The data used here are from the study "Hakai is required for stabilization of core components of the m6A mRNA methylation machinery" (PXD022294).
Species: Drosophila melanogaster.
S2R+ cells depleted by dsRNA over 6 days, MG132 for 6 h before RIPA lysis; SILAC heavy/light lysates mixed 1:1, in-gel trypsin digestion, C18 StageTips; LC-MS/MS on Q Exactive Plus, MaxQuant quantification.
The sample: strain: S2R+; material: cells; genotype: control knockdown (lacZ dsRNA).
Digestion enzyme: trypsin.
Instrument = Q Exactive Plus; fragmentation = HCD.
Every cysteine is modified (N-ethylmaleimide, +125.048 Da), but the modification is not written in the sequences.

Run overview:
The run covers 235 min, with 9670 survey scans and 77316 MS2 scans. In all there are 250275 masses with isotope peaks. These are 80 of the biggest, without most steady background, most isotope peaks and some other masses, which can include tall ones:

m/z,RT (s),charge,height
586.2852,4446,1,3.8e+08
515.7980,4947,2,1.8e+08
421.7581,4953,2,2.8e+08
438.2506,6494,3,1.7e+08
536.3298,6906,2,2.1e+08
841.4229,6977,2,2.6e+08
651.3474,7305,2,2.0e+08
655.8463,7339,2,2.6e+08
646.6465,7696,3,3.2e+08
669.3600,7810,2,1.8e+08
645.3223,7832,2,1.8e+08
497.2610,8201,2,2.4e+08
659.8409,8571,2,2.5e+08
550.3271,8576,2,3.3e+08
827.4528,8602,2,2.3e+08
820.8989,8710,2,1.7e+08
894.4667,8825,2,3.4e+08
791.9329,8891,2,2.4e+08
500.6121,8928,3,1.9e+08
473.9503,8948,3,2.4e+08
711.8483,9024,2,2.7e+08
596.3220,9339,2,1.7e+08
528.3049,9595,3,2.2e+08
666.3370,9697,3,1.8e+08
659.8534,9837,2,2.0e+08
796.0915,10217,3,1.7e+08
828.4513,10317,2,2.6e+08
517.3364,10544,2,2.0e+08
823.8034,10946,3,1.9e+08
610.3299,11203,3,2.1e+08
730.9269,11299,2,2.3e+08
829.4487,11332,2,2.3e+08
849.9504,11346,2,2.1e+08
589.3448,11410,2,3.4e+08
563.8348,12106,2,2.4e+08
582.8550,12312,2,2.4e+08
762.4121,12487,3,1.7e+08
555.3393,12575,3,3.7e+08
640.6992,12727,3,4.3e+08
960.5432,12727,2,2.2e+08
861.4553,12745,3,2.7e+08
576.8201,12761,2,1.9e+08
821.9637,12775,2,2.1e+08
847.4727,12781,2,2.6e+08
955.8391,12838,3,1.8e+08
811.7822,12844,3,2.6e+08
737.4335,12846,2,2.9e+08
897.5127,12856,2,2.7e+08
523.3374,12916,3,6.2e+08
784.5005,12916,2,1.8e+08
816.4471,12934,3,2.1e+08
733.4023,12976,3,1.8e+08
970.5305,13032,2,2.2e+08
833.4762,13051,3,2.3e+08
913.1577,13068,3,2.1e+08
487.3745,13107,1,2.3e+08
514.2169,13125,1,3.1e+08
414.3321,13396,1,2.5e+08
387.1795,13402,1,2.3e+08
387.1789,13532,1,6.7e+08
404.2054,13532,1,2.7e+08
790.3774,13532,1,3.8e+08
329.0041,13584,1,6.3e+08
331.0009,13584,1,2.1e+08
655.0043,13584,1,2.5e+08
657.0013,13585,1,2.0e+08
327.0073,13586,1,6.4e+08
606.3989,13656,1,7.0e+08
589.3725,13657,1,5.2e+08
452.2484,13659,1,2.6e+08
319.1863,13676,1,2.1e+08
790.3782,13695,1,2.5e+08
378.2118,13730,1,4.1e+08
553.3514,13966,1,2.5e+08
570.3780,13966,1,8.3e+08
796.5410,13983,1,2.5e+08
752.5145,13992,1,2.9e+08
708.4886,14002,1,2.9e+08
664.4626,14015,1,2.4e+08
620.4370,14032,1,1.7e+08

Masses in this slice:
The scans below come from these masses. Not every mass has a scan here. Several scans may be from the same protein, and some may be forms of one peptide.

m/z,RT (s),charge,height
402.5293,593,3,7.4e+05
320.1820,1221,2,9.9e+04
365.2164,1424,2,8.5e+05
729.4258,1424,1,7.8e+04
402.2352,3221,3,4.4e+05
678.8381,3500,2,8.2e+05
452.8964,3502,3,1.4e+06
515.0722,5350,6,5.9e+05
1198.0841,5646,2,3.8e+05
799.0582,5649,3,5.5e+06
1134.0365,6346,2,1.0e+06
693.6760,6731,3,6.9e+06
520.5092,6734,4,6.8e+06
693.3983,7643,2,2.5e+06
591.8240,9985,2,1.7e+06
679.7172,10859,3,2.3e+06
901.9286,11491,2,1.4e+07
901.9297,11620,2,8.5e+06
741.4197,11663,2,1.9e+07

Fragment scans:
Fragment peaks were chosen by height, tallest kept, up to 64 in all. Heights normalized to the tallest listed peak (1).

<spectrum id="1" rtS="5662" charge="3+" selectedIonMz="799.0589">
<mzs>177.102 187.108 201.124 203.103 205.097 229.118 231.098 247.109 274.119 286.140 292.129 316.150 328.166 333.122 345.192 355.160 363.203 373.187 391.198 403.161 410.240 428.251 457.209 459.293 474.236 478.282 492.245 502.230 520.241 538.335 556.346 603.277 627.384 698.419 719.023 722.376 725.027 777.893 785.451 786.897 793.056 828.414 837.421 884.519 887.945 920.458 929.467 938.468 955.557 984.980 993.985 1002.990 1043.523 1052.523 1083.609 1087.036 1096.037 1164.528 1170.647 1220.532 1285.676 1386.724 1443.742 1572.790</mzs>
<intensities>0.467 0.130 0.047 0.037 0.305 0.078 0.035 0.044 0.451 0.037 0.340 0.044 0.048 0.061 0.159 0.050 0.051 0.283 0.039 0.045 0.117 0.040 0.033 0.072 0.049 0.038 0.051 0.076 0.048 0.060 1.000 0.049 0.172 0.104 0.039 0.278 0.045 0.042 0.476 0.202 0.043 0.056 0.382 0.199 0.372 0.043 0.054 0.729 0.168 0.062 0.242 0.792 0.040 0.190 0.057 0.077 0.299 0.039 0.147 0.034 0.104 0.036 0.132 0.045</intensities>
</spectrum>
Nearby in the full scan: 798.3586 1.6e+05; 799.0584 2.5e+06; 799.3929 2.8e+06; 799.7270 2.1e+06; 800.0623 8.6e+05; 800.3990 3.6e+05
Fragment assignments: 459.293 [y4] | 556.346 [y5] | 627.384 [y6] | 698.419 [y7] | 785.451 [y8] | 884.519 [y9] | 955.557 [y10] | 478.282 [y10^2] | 1083.609 [y11] | 1170.647 [y12] | 1285.676 [y13] | 1386.724 [y14] | 1443.742 [y15] | 722.376 [y15^2] | 1572.790 [y16] | 786.897 [y16^2] | 837.421 [y17^2] | 887.945 [y18^2] | 938.468 [y19^2] | 1002.990 [y20^2] | 1052.523 [y21^2] | 1096.037 [y22^2] | 205.097 [b2] | 292.129 [b3] | 391.198 [b4] | 520.241 [b5] | 538.335 [y5-H2O] | 777.893 [y16-H2O^2] | 828.414 [y17-H2O^2] | 929.467 [y19-H2O^2] | 993.985 [y20-H2O^2] | 1043.523 [y21-H2O^2] | 1087.036 [y22-H2O^2] | 274.119 [b3-H2O] | 373.187 [b4-H2O] | 502.230 [b5-H2O] | 603.277 [b6-H2O] | 177.102 [a2] | 363.203 [a4] | 492.245 [a5] | 793.056 [parent-H2O^3] | 187.108 [int. SV] | 201.124 [int. VE-CO] | 203.103 [int. TT] | 229.118 [int. VE] | 231.098 [int. ET] | 316.150 [int. SVE] | 410.240 [int. PPSK]
Best match: GFSVETTTEGTDSQAVSAAPPSKK
Confidence: 99%

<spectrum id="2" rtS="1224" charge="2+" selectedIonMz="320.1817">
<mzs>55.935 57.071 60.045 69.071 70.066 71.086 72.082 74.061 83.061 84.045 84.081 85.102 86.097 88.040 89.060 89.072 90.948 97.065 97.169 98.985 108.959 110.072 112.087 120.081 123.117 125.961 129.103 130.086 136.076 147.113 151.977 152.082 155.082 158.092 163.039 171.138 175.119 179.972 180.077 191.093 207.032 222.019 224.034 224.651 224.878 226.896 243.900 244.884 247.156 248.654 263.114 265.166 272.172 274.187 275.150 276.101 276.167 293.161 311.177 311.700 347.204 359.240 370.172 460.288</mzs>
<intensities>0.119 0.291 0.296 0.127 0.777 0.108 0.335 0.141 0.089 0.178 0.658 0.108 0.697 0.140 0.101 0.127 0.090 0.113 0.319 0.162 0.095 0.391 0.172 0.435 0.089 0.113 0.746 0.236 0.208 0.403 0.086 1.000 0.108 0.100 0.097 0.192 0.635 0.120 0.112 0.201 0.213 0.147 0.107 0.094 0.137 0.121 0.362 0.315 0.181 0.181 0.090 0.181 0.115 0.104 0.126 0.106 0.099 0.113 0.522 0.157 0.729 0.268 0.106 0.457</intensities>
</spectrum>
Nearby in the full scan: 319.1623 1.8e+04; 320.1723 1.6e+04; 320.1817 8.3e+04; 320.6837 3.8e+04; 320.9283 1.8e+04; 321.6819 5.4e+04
Fragment assignments: nothing assigned
Best match: no confident match

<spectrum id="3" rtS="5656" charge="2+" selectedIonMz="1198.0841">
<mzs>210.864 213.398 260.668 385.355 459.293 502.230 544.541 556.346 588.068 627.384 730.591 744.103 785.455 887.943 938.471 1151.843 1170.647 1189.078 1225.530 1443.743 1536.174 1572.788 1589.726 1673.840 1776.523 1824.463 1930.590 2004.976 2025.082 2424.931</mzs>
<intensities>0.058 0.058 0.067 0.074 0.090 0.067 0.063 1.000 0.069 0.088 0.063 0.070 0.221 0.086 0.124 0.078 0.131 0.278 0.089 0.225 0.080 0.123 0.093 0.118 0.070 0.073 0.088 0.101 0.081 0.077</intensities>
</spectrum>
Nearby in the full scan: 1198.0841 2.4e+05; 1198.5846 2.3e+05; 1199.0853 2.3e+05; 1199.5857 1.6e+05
The same neutral mass as scan 1, in a different charge state and at about the same time. Recurring here: scan 1's y5, y6, y8, y12, y15, y16, y18^2 and y19^2.
Fragment assignments: 459.293 [y4] | 556.346 [y5] | 627.384 [y6] | 785.455 [y8] | 1170.647 [y12] | 1443.743 [y15] | 1572.788 [y16] | 1673.840 [y17] | 887.943 [y18^2] | 938.471 [y19^2] | 2004.976 [y20] | 1225.530 [b12] | 502.230 [b5-H2O] | 1189.078 [parent-H2O^2]
Best match: GFSVETTTEGTDSQAVSAAPPSKK
Confidence: 90%

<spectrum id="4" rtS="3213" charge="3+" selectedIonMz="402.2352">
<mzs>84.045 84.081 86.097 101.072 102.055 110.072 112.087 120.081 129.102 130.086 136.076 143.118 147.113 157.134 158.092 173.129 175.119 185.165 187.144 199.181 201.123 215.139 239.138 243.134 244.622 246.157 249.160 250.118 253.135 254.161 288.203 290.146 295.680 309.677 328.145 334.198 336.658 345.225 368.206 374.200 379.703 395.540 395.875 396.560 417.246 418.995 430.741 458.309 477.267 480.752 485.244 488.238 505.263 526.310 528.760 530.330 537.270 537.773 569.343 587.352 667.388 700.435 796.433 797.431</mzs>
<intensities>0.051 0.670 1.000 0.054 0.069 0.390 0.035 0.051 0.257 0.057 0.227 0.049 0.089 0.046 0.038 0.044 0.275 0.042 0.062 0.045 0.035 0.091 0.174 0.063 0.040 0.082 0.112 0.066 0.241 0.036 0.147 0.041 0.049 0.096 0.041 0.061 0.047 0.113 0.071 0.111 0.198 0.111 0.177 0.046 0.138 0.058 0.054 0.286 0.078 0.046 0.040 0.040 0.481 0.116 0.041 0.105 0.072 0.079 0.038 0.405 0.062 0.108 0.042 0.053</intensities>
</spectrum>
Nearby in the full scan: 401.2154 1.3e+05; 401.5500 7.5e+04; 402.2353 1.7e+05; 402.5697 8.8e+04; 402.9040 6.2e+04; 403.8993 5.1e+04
Fragment assignments: 175.119 [y1] | 246.157 [y2] | 345.225 [y3] | 458.309 [y4] | 587.352 [y5] | 700.435 [y6] | 254.161 [b2] | 368.206 [b3] | 505.263 [b4] | 253.135 [b4^2] | 309.677 [b5^2] | 374.200 [b6^2] | 430.741 [b7^2] | 158.092 [y1-NH3] | 569.343 [y5-H2O] | 488.238 [b4-NH3] | 244.622 [b4-NH3^2] | 477.267 [a4] | 396.560 [parent-NH3^3] | 215.139 [int. LE-CO] | 243.134 [int. LE] | 84.045 [Imm-E-H2O] | 86.097 [Imm-L/I] | 102.055 [Imm-E] | 110.072 [Imm-H] | 112.087 [Imm-R-NH3]
Best match: RPNHLELVAR
Confidence: 99%

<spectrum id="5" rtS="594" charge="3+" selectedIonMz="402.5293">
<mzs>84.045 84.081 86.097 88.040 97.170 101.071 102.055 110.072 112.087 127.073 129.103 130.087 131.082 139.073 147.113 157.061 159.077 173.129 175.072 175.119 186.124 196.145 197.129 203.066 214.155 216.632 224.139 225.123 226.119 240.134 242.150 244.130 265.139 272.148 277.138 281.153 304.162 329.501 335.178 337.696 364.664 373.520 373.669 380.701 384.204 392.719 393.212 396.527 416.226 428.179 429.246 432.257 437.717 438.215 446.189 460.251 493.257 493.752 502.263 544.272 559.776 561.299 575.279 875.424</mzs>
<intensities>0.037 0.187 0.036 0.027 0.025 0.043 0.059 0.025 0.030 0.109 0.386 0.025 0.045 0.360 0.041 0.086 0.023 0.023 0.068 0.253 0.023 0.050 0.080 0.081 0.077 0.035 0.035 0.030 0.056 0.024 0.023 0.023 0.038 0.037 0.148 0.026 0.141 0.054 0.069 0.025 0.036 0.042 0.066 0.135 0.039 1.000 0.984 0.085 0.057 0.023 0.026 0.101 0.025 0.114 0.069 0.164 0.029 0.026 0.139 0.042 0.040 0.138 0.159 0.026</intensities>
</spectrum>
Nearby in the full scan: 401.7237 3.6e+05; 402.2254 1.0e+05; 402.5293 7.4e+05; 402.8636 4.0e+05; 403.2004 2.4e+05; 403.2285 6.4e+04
Fragment assignments: 175.119 [y1] | 304.162 [y2] | 460.251 [y4] | 575.279 [y5] | 380.701 [y7^2] | 875.424 [y8] | 438.215 [y8^2] | 502.263 [y9^2] | 335.178 [y9^3] | 559.776 [y10^2] | 373.520 [y10^3] | 203.066 [b2] | 446.189 [b4] | 373.669 [b7^2] | 493.257 [y9-H2O^2] | 493.752 [y9-NH3^2] | 428.179 [b4-H2O] | 364.664 [b7-H2O^2] | 175.072 [a2] | 396.527 [parent-H2O^3] | 429.246 [int. KDGK] | 84.045 [Imm-E-H2O] | 84.081 [Imm-K-NH3] | 88.040 [Imm-D] | 102.055 [Imm-E] | 112.087 [Imm-R-NH3]
Best match: SDKDGKDGVER
Confidence: 99%

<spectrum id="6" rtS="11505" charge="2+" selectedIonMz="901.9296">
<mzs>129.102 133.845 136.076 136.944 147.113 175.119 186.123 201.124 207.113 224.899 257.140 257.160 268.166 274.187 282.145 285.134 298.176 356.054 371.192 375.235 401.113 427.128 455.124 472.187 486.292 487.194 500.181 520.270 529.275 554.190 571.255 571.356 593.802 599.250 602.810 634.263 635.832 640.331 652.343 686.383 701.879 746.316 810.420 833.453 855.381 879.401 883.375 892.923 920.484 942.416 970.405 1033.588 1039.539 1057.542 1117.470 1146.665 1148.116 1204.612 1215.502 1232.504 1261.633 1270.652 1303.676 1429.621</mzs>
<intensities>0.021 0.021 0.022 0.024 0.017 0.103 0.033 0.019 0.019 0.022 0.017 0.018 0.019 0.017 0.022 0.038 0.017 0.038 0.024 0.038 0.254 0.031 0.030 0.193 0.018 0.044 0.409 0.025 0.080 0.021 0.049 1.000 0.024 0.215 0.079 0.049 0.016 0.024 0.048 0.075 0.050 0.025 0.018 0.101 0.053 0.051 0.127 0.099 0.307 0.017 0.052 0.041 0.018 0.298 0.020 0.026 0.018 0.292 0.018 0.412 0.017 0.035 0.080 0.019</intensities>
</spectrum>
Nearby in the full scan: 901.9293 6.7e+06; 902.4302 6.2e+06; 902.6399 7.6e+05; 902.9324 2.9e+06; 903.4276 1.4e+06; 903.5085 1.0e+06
Fragment assignments: 175.119 [y1] | 274.187 [y2] | 375.235 [y3] | 571.356 [y5] | 686.383 [y6] | 833.453 [y7] | 920.484 [y8] | 1057.542 [y9] | 529.275 [y9^2] | 1204.612 [y10] | 602.810 [y10^2] | 1303.676 [y11] | 652.343 [y11^2] | 701.879 [y12^2] | 401.113 [b3] | 500.181 [b4] | 599.250 [b5] | 746.316 [b6] | 883.375 [b7] | 970.405 [b8] | 1117.470 [b9] | 1232.504 [b10] | 257.160 [y2-NH3] | 1039.539 [y9-H2O] | 520.270 [y9-H2O^2] | 593.802 [y10-H2O^2] | 472.187 [a4] | 571.255 [a5] | 855.381 [a7] | 942.416 [a8] | 892.923 [parent-H2O^2] | 201.124 [int. VT] | 257.140 [int. FH-CO] | 285.134 [int. FH] | 298.176 [int. PVT] | 371.192 [int. GDVV] | 487.194 [int. HSFD]
Best match: CGDVVFHSFDPVTVR
Confidence: 99%

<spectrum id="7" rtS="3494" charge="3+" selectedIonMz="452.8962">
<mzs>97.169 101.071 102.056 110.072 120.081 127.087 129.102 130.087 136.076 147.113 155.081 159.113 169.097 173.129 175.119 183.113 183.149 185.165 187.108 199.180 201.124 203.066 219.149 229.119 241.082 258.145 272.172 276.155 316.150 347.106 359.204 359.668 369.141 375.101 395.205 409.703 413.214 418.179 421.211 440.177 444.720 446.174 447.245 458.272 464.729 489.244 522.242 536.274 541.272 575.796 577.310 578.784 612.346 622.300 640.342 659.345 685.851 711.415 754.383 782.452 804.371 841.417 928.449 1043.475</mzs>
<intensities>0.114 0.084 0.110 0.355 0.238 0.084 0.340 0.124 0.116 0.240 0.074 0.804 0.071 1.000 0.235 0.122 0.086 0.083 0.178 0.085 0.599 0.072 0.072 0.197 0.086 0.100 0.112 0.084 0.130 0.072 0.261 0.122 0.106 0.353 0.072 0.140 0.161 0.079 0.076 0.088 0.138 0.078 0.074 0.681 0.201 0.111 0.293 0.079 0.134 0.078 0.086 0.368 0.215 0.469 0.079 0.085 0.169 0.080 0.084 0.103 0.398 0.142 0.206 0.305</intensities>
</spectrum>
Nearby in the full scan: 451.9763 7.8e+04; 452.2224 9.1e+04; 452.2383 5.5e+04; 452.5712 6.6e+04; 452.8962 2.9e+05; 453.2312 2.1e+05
Fragment assignments: 147.113 [y1] | 276.155 [y2] | 413.214 [y3] | 541.272 [y4] | 640.342 [y5] | 754.383 [y6] | 841.417 [y7] | 421.211 [y7^2] | 928.449 [y8] | 464.729 [y8^2] | 1043.475 [y9] | 522.242 [y9^2] | 578.784 [y10^2] | 622.300 [y11^2] | 201.124 [b2] | 129.102 [y1-H2O] | 130.087 [y1-NH3] | 258.145 [y2-H2O] | 395.205 [y3-H2O] | 183.113 [b2-H2O] | 173.129 [a2] | 203.066 [int. DS] | 229.119 [int. LD] | 316.150 [int. SLD] | 101.071 [Imm-Q] | 102.056 [Imm-E] | 110.072 [Imm-H]
Best match: LSLDSSNVQHEK
Confidence: 99%

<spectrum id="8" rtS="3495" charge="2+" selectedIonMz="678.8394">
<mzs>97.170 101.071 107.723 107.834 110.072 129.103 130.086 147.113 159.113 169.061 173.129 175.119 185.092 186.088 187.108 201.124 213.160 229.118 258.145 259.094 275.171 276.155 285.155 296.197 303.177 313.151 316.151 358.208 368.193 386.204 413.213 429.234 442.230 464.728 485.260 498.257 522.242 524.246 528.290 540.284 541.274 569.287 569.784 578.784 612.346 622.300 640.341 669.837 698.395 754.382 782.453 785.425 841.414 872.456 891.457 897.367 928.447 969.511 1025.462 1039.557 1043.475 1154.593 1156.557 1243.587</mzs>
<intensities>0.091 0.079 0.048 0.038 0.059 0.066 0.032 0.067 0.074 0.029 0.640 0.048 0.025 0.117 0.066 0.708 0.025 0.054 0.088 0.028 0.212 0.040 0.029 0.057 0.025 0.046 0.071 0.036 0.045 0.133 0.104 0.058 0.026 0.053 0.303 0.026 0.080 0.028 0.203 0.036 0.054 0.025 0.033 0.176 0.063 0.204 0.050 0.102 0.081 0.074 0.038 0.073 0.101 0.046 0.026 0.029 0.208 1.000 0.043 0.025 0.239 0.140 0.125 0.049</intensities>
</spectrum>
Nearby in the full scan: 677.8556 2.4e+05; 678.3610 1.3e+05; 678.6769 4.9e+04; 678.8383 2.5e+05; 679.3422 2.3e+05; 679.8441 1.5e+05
Same neutral mass as scan 7, in a different charge state and at about the same time. The peaks in common include scan 7's y6, y7, y8, y8^2, y9, y9^2, y10^2 and y11^2.
Fragment assignments: 147.113 [y1] | 276.155 [y2] | 413.213 [y3] | 541.274 [y4] | 640.341 [y5] | 754.382 [y6] | 841.414 [y7] | 928.447 [y8] | 464.728 [y8^2] | 1043.475 [y9] | 522.242 [y9^2] | 1156.557 [y10] | 578.784 [y10^2] | 1243.587 [y11] | 622.300 [y11^2] | 201.124 [b2] | 429.234 [b4] | 129.103 [y1-H2O] | 130.086 [y1-NH3] | 258.145 [y2-H2O] | 524.246 [y4-NH3] | 1025.462 [y9-H2O] | 569.784 [y10-H2O^2] | 296.197 [b3-H2O] | 498.257 [b5-H2O] | 173.129 [a2] | 669.837 [parent-H2O^2] | 229.118 [int. LD] | 316.151 [int. SLD] | 101.071 [Imm-Q] | 110.072 [Imm-H]
Best match: LSLDSSNVQHEK
Confidence: 99%
Further peaks fit a co-eluting peptide: TVGQPSSGLPQQR (2+), giving 175.119 [y1] | 303.177 [y2] | 386.204 [b4] | 528.290 [y4] | 698.395 [y6] | 785.425 [y7] | 872.456 [y8] | 969.511 [y9] | 1154.593 [y11]

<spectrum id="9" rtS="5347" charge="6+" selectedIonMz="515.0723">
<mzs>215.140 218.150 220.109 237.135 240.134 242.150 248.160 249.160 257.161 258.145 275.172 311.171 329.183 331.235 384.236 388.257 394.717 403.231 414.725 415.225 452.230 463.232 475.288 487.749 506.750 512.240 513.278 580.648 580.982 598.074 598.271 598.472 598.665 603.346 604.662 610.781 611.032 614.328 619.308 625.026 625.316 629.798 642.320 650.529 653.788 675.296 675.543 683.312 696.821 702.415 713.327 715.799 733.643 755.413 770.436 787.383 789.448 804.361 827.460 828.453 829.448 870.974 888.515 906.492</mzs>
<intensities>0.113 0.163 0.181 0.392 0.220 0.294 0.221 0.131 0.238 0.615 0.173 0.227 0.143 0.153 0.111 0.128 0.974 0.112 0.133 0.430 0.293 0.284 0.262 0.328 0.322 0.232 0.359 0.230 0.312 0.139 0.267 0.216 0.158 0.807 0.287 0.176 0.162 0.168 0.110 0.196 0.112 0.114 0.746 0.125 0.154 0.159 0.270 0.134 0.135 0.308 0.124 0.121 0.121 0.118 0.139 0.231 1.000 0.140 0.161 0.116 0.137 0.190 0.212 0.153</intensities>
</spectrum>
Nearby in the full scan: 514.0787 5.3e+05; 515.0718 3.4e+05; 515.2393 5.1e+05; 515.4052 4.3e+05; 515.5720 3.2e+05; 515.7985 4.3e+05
Fragment assignments: nothing assigned
Best match: no peptide assigned
Part of the spectrum fits: AAVSVTVVER (2+), giving 242.150 [b3] | 329.183 [b4] | 403.231 [y3] | 603.346 [y5] | 702.415 [y6] | 789.448 [y7] | 888.515 [y8]

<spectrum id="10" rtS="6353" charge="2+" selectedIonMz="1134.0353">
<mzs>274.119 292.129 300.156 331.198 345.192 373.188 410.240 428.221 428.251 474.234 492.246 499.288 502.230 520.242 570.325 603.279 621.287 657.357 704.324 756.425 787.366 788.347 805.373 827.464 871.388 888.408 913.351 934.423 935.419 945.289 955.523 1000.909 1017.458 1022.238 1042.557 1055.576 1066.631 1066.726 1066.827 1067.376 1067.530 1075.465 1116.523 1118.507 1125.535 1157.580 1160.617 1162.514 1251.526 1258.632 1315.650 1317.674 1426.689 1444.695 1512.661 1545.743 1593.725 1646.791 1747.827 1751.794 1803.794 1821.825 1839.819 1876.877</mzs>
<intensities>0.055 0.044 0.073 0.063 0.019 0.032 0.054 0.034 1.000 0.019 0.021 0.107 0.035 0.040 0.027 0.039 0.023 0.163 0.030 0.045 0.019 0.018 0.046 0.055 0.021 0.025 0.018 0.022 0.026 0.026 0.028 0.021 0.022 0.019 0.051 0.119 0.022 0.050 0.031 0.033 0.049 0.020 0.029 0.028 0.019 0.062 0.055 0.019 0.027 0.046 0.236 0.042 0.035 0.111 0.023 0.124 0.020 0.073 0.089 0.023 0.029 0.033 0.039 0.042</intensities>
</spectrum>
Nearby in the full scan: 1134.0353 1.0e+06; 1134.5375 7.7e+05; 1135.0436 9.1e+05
Relative to scan 3, the neutral mass is about 128.10 Da lighter. Moved by the same mass: that scan's y4 to 331.198 (y3 here), y5 to 428.251 (y4 here), y6 to 499.288 (y5 here), y8 to 657.357 (y7 here), y12 to 1042.557 (y11 here).
Fragment assignments: 331.198 [y3] | 428.251 [y4] | 499.288 [y5] | 570.325 [y6] | 657.357 [y7] | 756.425 [y8] | 827.464 [y9] | 955.523 [y10] | 1042.557 [y11] | 1157.580 [y12] | 1258.632 [y13] | 1315.650 [y14] | 1444.695 [y15] | 1545.743 [y16] | 1646.791 [y17] | 1747.827 [y18] | 1876.877 [y19] | 292.129 [b3] | 520.242 [b5] | 621.287 [b6] | 1839.819 [b19] | 410.240 [y4-H2O] | 1426.689 [y15-H2O] | 274.119 [b3-H2O] | 373.188 [b4-H2O] | 502.230 [b5-H2O] | 603.279 [b6-H2O] | 704.324 [b7-H2O] | 805.373 [b8-H2O] | 934.423 [b9-H2O] | 1821.825 [b19-H2O] | 492.246 [a5] | 1125.535 [parent-NH3^2] | 935.419 [b9-H2O isotope]
Best match: GFSVETTTEGTDSQAVSAAPPSK
Confidence: 99%

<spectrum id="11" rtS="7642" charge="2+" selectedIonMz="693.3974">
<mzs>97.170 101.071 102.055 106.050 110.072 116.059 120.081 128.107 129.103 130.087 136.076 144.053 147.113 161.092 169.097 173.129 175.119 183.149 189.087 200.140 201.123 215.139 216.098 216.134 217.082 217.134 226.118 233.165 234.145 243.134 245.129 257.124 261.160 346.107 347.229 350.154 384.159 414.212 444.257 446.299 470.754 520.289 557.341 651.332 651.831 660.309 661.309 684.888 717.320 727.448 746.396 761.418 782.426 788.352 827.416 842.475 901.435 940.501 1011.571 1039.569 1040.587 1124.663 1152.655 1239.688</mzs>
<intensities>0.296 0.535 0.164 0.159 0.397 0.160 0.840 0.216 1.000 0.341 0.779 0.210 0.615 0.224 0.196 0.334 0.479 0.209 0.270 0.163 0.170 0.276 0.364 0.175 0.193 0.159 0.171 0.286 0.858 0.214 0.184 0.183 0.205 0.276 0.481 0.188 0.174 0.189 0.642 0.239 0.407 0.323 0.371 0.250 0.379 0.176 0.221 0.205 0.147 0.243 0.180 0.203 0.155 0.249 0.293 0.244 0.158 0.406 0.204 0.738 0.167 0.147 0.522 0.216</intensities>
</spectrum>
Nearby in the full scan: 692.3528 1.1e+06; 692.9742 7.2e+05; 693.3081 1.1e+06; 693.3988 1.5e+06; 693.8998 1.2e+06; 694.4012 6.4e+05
Fragment assignments: 147.113 [y1] | 234.145 [y2] | 347.229 [y3] | 446.299 [y4] | 257.124 [b2] | 940.501 [b7] | 470.754 [b7^2] | 1039.569 [b8] | 520.289 [b8^2] | 1152.655 [b9] | 1239.688 [b10] | 129.103 [y1-H2O] | 130.087 [y1-NH3] | 216.134 [y2-H2O] | 842.475 [y7-H2O] | 101.071 [a1] | 1011.571 [a8] | 1124.663 [a9] | 684.888 [parent-NH3^2] | 102.055 [Imm-E]
Best match: QQRLREEVLSK
Confidence: 80%

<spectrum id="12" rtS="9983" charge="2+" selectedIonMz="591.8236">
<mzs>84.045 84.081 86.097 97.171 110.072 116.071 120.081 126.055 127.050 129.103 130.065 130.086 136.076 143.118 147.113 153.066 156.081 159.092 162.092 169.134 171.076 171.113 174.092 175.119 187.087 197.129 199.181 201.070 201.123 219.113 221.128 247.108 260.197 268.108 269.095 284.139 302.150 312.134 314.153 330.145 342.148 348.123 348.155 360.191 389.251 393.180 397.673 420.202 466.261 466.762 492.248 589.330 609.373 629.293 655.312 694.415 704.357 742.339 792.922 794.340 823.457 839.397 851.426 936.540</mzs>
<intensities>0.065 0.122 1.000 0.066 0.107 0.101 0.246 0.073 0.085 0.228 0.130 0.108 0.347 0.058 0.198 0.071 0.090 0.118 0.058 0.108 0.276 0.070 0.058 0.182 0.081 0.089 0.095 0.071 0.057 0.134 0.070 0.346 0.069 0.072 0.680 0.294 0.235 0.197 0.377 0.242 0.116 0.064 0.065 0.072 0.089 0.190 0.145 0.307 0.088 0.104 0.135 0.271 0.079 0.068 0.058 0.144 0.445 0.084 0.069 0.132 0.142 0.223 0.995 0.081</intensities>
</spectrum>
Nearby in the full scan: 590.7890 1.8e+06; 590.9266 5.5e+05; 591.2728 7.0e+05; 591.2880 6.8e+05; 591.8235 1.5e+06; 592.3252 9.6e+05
Fragment assignments: 147.113 [y1] | 260.197 [y2] | 694.415 [y6] | 823.457 [y7] | 936.540 [y8] | 247.108 [b2] | 360.191 [b3] | 129.103 [y1-H2O] | 130.086 [y1-NH3] | 629.293 [b6-H2O] | 162.092 [a1] | 219.113 [a2] | 84.045 [Imm-E-H2O] | 84.081 [Imm-K-NH3] | 86.097 [Imm-L/I] | 136.076 [Imm-Y]
Best match: (+26)-YGLEGTLYLK
Confidence: 70%

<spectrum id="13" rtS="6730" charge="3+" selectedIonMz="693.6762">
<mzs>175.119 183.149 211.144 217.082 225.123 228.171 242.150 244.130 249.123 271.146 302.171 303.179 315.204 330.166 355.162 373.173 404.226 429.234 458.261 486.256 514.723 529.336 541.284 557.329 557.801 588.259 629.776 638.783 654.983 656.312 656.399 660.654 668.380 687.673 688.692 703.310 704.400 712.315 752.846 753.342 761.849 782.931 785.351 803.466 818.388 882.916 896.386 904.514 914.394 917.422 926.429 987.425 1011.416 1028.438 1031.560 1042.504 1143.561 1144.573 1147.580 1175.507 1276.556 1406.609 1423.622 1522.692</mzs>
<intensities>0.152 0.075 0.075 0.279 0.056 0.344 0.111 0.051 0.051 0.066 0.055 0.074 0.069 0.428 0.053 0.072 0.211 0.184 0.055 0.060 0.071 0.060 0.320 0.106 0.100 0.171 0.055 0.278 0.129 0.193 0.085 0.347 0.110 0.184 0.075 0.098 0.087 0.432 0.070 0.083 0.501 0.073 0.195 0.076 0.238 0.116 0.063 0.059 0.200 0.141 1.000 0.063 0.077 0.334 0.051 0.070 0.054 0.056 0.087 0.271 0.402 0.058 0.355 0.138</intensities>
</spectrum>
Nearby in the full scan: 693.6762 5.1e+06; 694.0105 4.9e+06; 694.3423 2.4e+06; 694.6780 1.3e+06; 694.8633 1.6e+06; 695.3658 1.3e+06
Fragment assignments: 175.119 [y1] | 303.179 [y2] | 404.226 [y3] | 541.284 [y4] | 271.146 [y4^2] | 656.312 [y5] | 785.351 [y6] | 914.394 [y7] | 1028.438 [y8] | 514.723 [y8^2] | 1175.507 [y9] | 588.259 [y9^2] | 1276.556 [y10] | 638.783 [y10^2] | 1423.622 [y11] | 712.315 [y11^2] | 1522.692 [y12] | 761.849 [y12^2] | 818.388 [y13^2] | 882.916 [y14^2] | 926.429 [y15^2] | 660.654 [y16^3] | 228.171 [b2] | 315.204 [b3] | 557.329 [b5] | 656.399 [b6] | 803.466 [b7] | 904.514 [b8] | 896.386 [y7-H2O] | 1011.416 [y8-NH3] | 629.776 [y10-H2O^2] | 1406.609 [y11-NH3] | 703.310 [y11-H2O^2] | 752.846 [y12-H2O^2] | 753.342 [y12-NH3^2] | 917.422 [y15-H2O^2] | 211.144 [b2-NH3] | 529.336 [a5] | 687.673 [parent-H2O^3] | 217.082 [int. SE] | 249.123 [int. FT] | 330.166 [int. SEI] | 429.234 [int. SEIV] | 458.261 [int. KSEI]
Best match: VKSEIVFTFNEEDHTQR
Confidence: 99%

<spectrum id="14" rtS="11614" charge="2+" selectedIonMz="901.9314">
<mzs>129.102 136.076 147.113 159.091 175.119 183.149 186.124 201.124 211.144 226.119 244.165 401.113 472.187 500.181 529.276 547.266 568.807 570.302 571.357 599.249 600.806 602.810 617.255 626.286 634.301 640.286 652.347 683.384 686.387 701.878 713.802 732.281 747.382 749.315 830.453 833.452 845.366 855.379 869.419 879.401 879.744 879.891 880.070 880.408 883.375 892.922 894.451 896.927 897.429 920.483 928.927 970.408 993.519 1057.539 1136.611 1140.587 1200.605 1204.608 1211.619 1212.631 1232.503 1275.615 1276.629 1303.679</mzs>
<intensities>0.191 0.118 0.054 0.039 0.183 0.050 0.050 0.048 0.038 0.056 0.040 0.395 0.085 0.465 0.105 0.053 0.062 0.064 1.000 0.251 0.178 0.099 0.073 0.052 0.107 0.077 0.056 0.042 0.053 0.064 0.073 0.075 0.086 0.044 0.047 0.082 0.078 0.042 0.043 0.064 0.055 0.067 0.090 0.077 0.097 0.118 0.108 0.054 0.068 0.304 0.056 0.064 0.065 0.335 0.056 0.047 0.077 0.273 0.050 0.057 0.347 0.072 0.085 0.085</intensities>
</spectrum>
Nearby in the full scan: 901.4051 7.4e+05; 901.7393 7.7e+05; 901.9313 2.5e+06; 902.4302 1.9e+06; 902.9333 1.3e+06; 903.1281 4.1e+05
The same precursor as scan 6, but 2 min later. Shared peaks include that scan's y8, y9, y9^2, y10, y10^2, y11, y11^2 and y12^2.
Fragment assignments: 175.119 [y1] | 571.357 [y5] | 686.387 [y6] | 833.452 [y7] | 920.483 [y8] | 1057.539 [y9] | 529.276 [y9^2] | 1204.608 [y10] | 602.810 [y10^2] | 1303.679 [y11] | 652.347 [y11^2] | 701.878 [y12^2] | 401.113 [b3] | 500.181 [b4] | 599.249 [b5] | 883.375 [b7] | 970.408 [b8] | 1232.503 [b10] | 472.187 [a4] | 855.379 [a7] | 892.922 [parent-H2O^2] | 201.124 [int. VT]
Best match: CGDVVFHSFDPVTVR
Confidence: 99%

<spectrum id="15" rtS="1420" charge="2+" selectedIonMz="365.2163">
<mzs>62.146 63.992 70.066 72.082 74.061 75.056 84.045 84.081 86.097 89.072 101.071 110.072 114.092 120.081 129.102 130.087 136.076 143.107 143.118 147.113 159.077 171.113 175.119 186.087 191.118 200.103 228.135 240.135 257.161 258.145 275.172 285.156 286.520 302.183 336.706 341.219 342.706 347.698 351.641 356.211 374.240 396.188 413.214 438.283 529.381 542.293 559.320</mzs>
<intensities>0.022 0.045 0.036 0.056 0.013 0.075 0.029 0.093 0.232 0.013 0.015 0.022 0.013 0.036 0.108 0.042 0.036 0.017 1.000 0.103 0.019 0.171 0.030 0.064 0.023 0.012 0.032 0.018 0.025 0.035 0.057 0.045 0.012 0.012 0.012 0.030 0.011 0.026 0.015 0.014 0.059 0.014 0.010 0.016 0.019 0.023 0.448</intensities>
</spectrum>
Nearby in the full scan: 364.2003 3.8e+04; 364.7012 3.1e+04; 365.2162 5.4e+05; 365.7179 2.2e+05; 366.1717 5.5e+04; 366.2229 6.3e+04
Fragment assignments: 147.113 [y1] | 275.172 [y2] | 374.240 [y3] | 559.320 [y5] | 336.706 [y6^2] | 171.113 [b2] | 228.135 [b3] | 129.102 [y1-H2O] | 130.087 [y1-NH3] | 257.161 [y2-H2O] | 258.145 [y2-NH3] | 542.293 [y5-NH3] | 143.118 [a2] | 356.211 [parent-H2O^2] | 186.087 [int. GQ] | 285.156 [int. GQV] | 413.214 [int. GQVQ] | 72.082 [Imm-V] | 84.045 [Imm-Q-NH3] | 84.081 [Imm-K-NH3] | 86.097 [Imm-L/I] | 101.071 [Imm-Q]
Best match: GIGQVQK
Confidence: 85%

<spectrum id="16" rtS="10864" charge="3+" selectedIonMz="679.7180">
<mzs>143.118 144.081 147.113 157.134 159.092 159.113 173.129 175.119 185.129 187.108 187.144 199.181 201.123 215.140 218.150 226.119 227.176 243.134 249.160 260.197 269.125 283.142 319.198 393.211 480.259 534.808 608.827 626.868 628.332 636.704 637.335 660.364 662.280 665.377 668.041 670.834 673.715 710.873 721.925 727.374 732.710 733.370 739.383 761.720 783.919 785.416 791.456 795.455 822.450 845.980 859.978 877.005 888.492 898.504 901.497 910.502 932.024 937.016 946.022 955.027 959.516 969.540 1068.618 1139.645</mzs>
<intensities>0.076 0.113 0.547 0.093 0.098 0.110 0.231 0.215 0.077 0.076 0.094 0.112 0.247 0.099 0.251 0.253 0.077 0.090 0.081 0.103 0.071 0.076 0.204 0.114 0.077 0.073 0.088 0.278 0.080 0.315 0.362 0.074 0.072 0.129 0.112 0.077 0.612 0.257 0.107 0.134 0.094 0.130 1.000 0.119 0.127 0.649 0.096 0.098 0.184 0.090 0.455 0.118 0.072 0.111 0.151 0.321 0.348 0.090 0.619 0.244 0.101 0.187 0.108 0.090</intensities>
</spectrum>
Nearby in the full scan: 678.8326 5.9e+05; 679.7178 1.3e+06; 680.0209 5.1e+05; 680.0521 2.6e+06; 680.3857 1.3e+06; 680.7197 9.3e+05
Fragment assignments: nothing assigned
Best match: none found

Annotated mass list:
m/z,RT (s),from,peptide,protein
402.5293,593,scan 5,SDKDGKDGVER,Dis3-RA
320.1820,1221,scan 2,unknown,-
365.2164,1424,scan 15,GIGQVQK,-
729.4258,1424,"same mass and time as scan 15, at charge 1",GIGQVQK,-
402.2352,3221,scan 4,RPNHLELVAR,Oxysterol-binding protein (D3DMG7)
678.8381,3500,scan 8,LSLDSSNVQHEK,Dis3-RA
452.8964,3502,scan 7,LSLDSSNVQHEK,Dis3-RA
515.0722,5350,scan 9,unknown,-
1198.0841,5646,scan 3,GFSVETTTEGTDSQAVSAAPPSKK,Dis3-RA
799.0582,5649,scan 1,GFSVETTTEGTDSQAVSAAPPSKK,Dis3-RA
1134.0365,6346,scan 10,GFSVETTTEGTDSQAVSAAPPSK,Dis3-RA
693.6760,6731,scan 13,VKSEIVFTFNEEDHTQR,Dis3-RA
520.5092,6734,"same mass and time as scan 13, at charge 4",VKSEIVFTFNEEDHTQR,Dis3-RA
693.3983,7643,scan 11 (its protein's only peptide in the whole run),QQRLREEVLSK (uncertain),"Cyp12c1, if the peptide is right (rests on one peptide)"
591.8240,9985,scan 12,(+26)-YGLEGTLYLK (uncertain),"Dis3-RA, if the peptide is right"
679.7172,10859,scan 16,unknown,-
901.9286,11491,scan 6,CGDVVFHSFDPVTVR,Dis3-RA
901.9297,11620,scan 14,CGDVVFHSFDPVTVR,Dis3-RA
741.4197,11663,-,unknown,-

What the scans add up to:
- Scans 1, 3, 5, 6, 7, 8, 10, 13 and 14: 6 peptides of Exosome complex exonuclease RRP44 (Dis3-RA, I1WYH0). These scans cover residues 908-962 and 974-997 of its 1005 residues. Scan 12 may belong here too.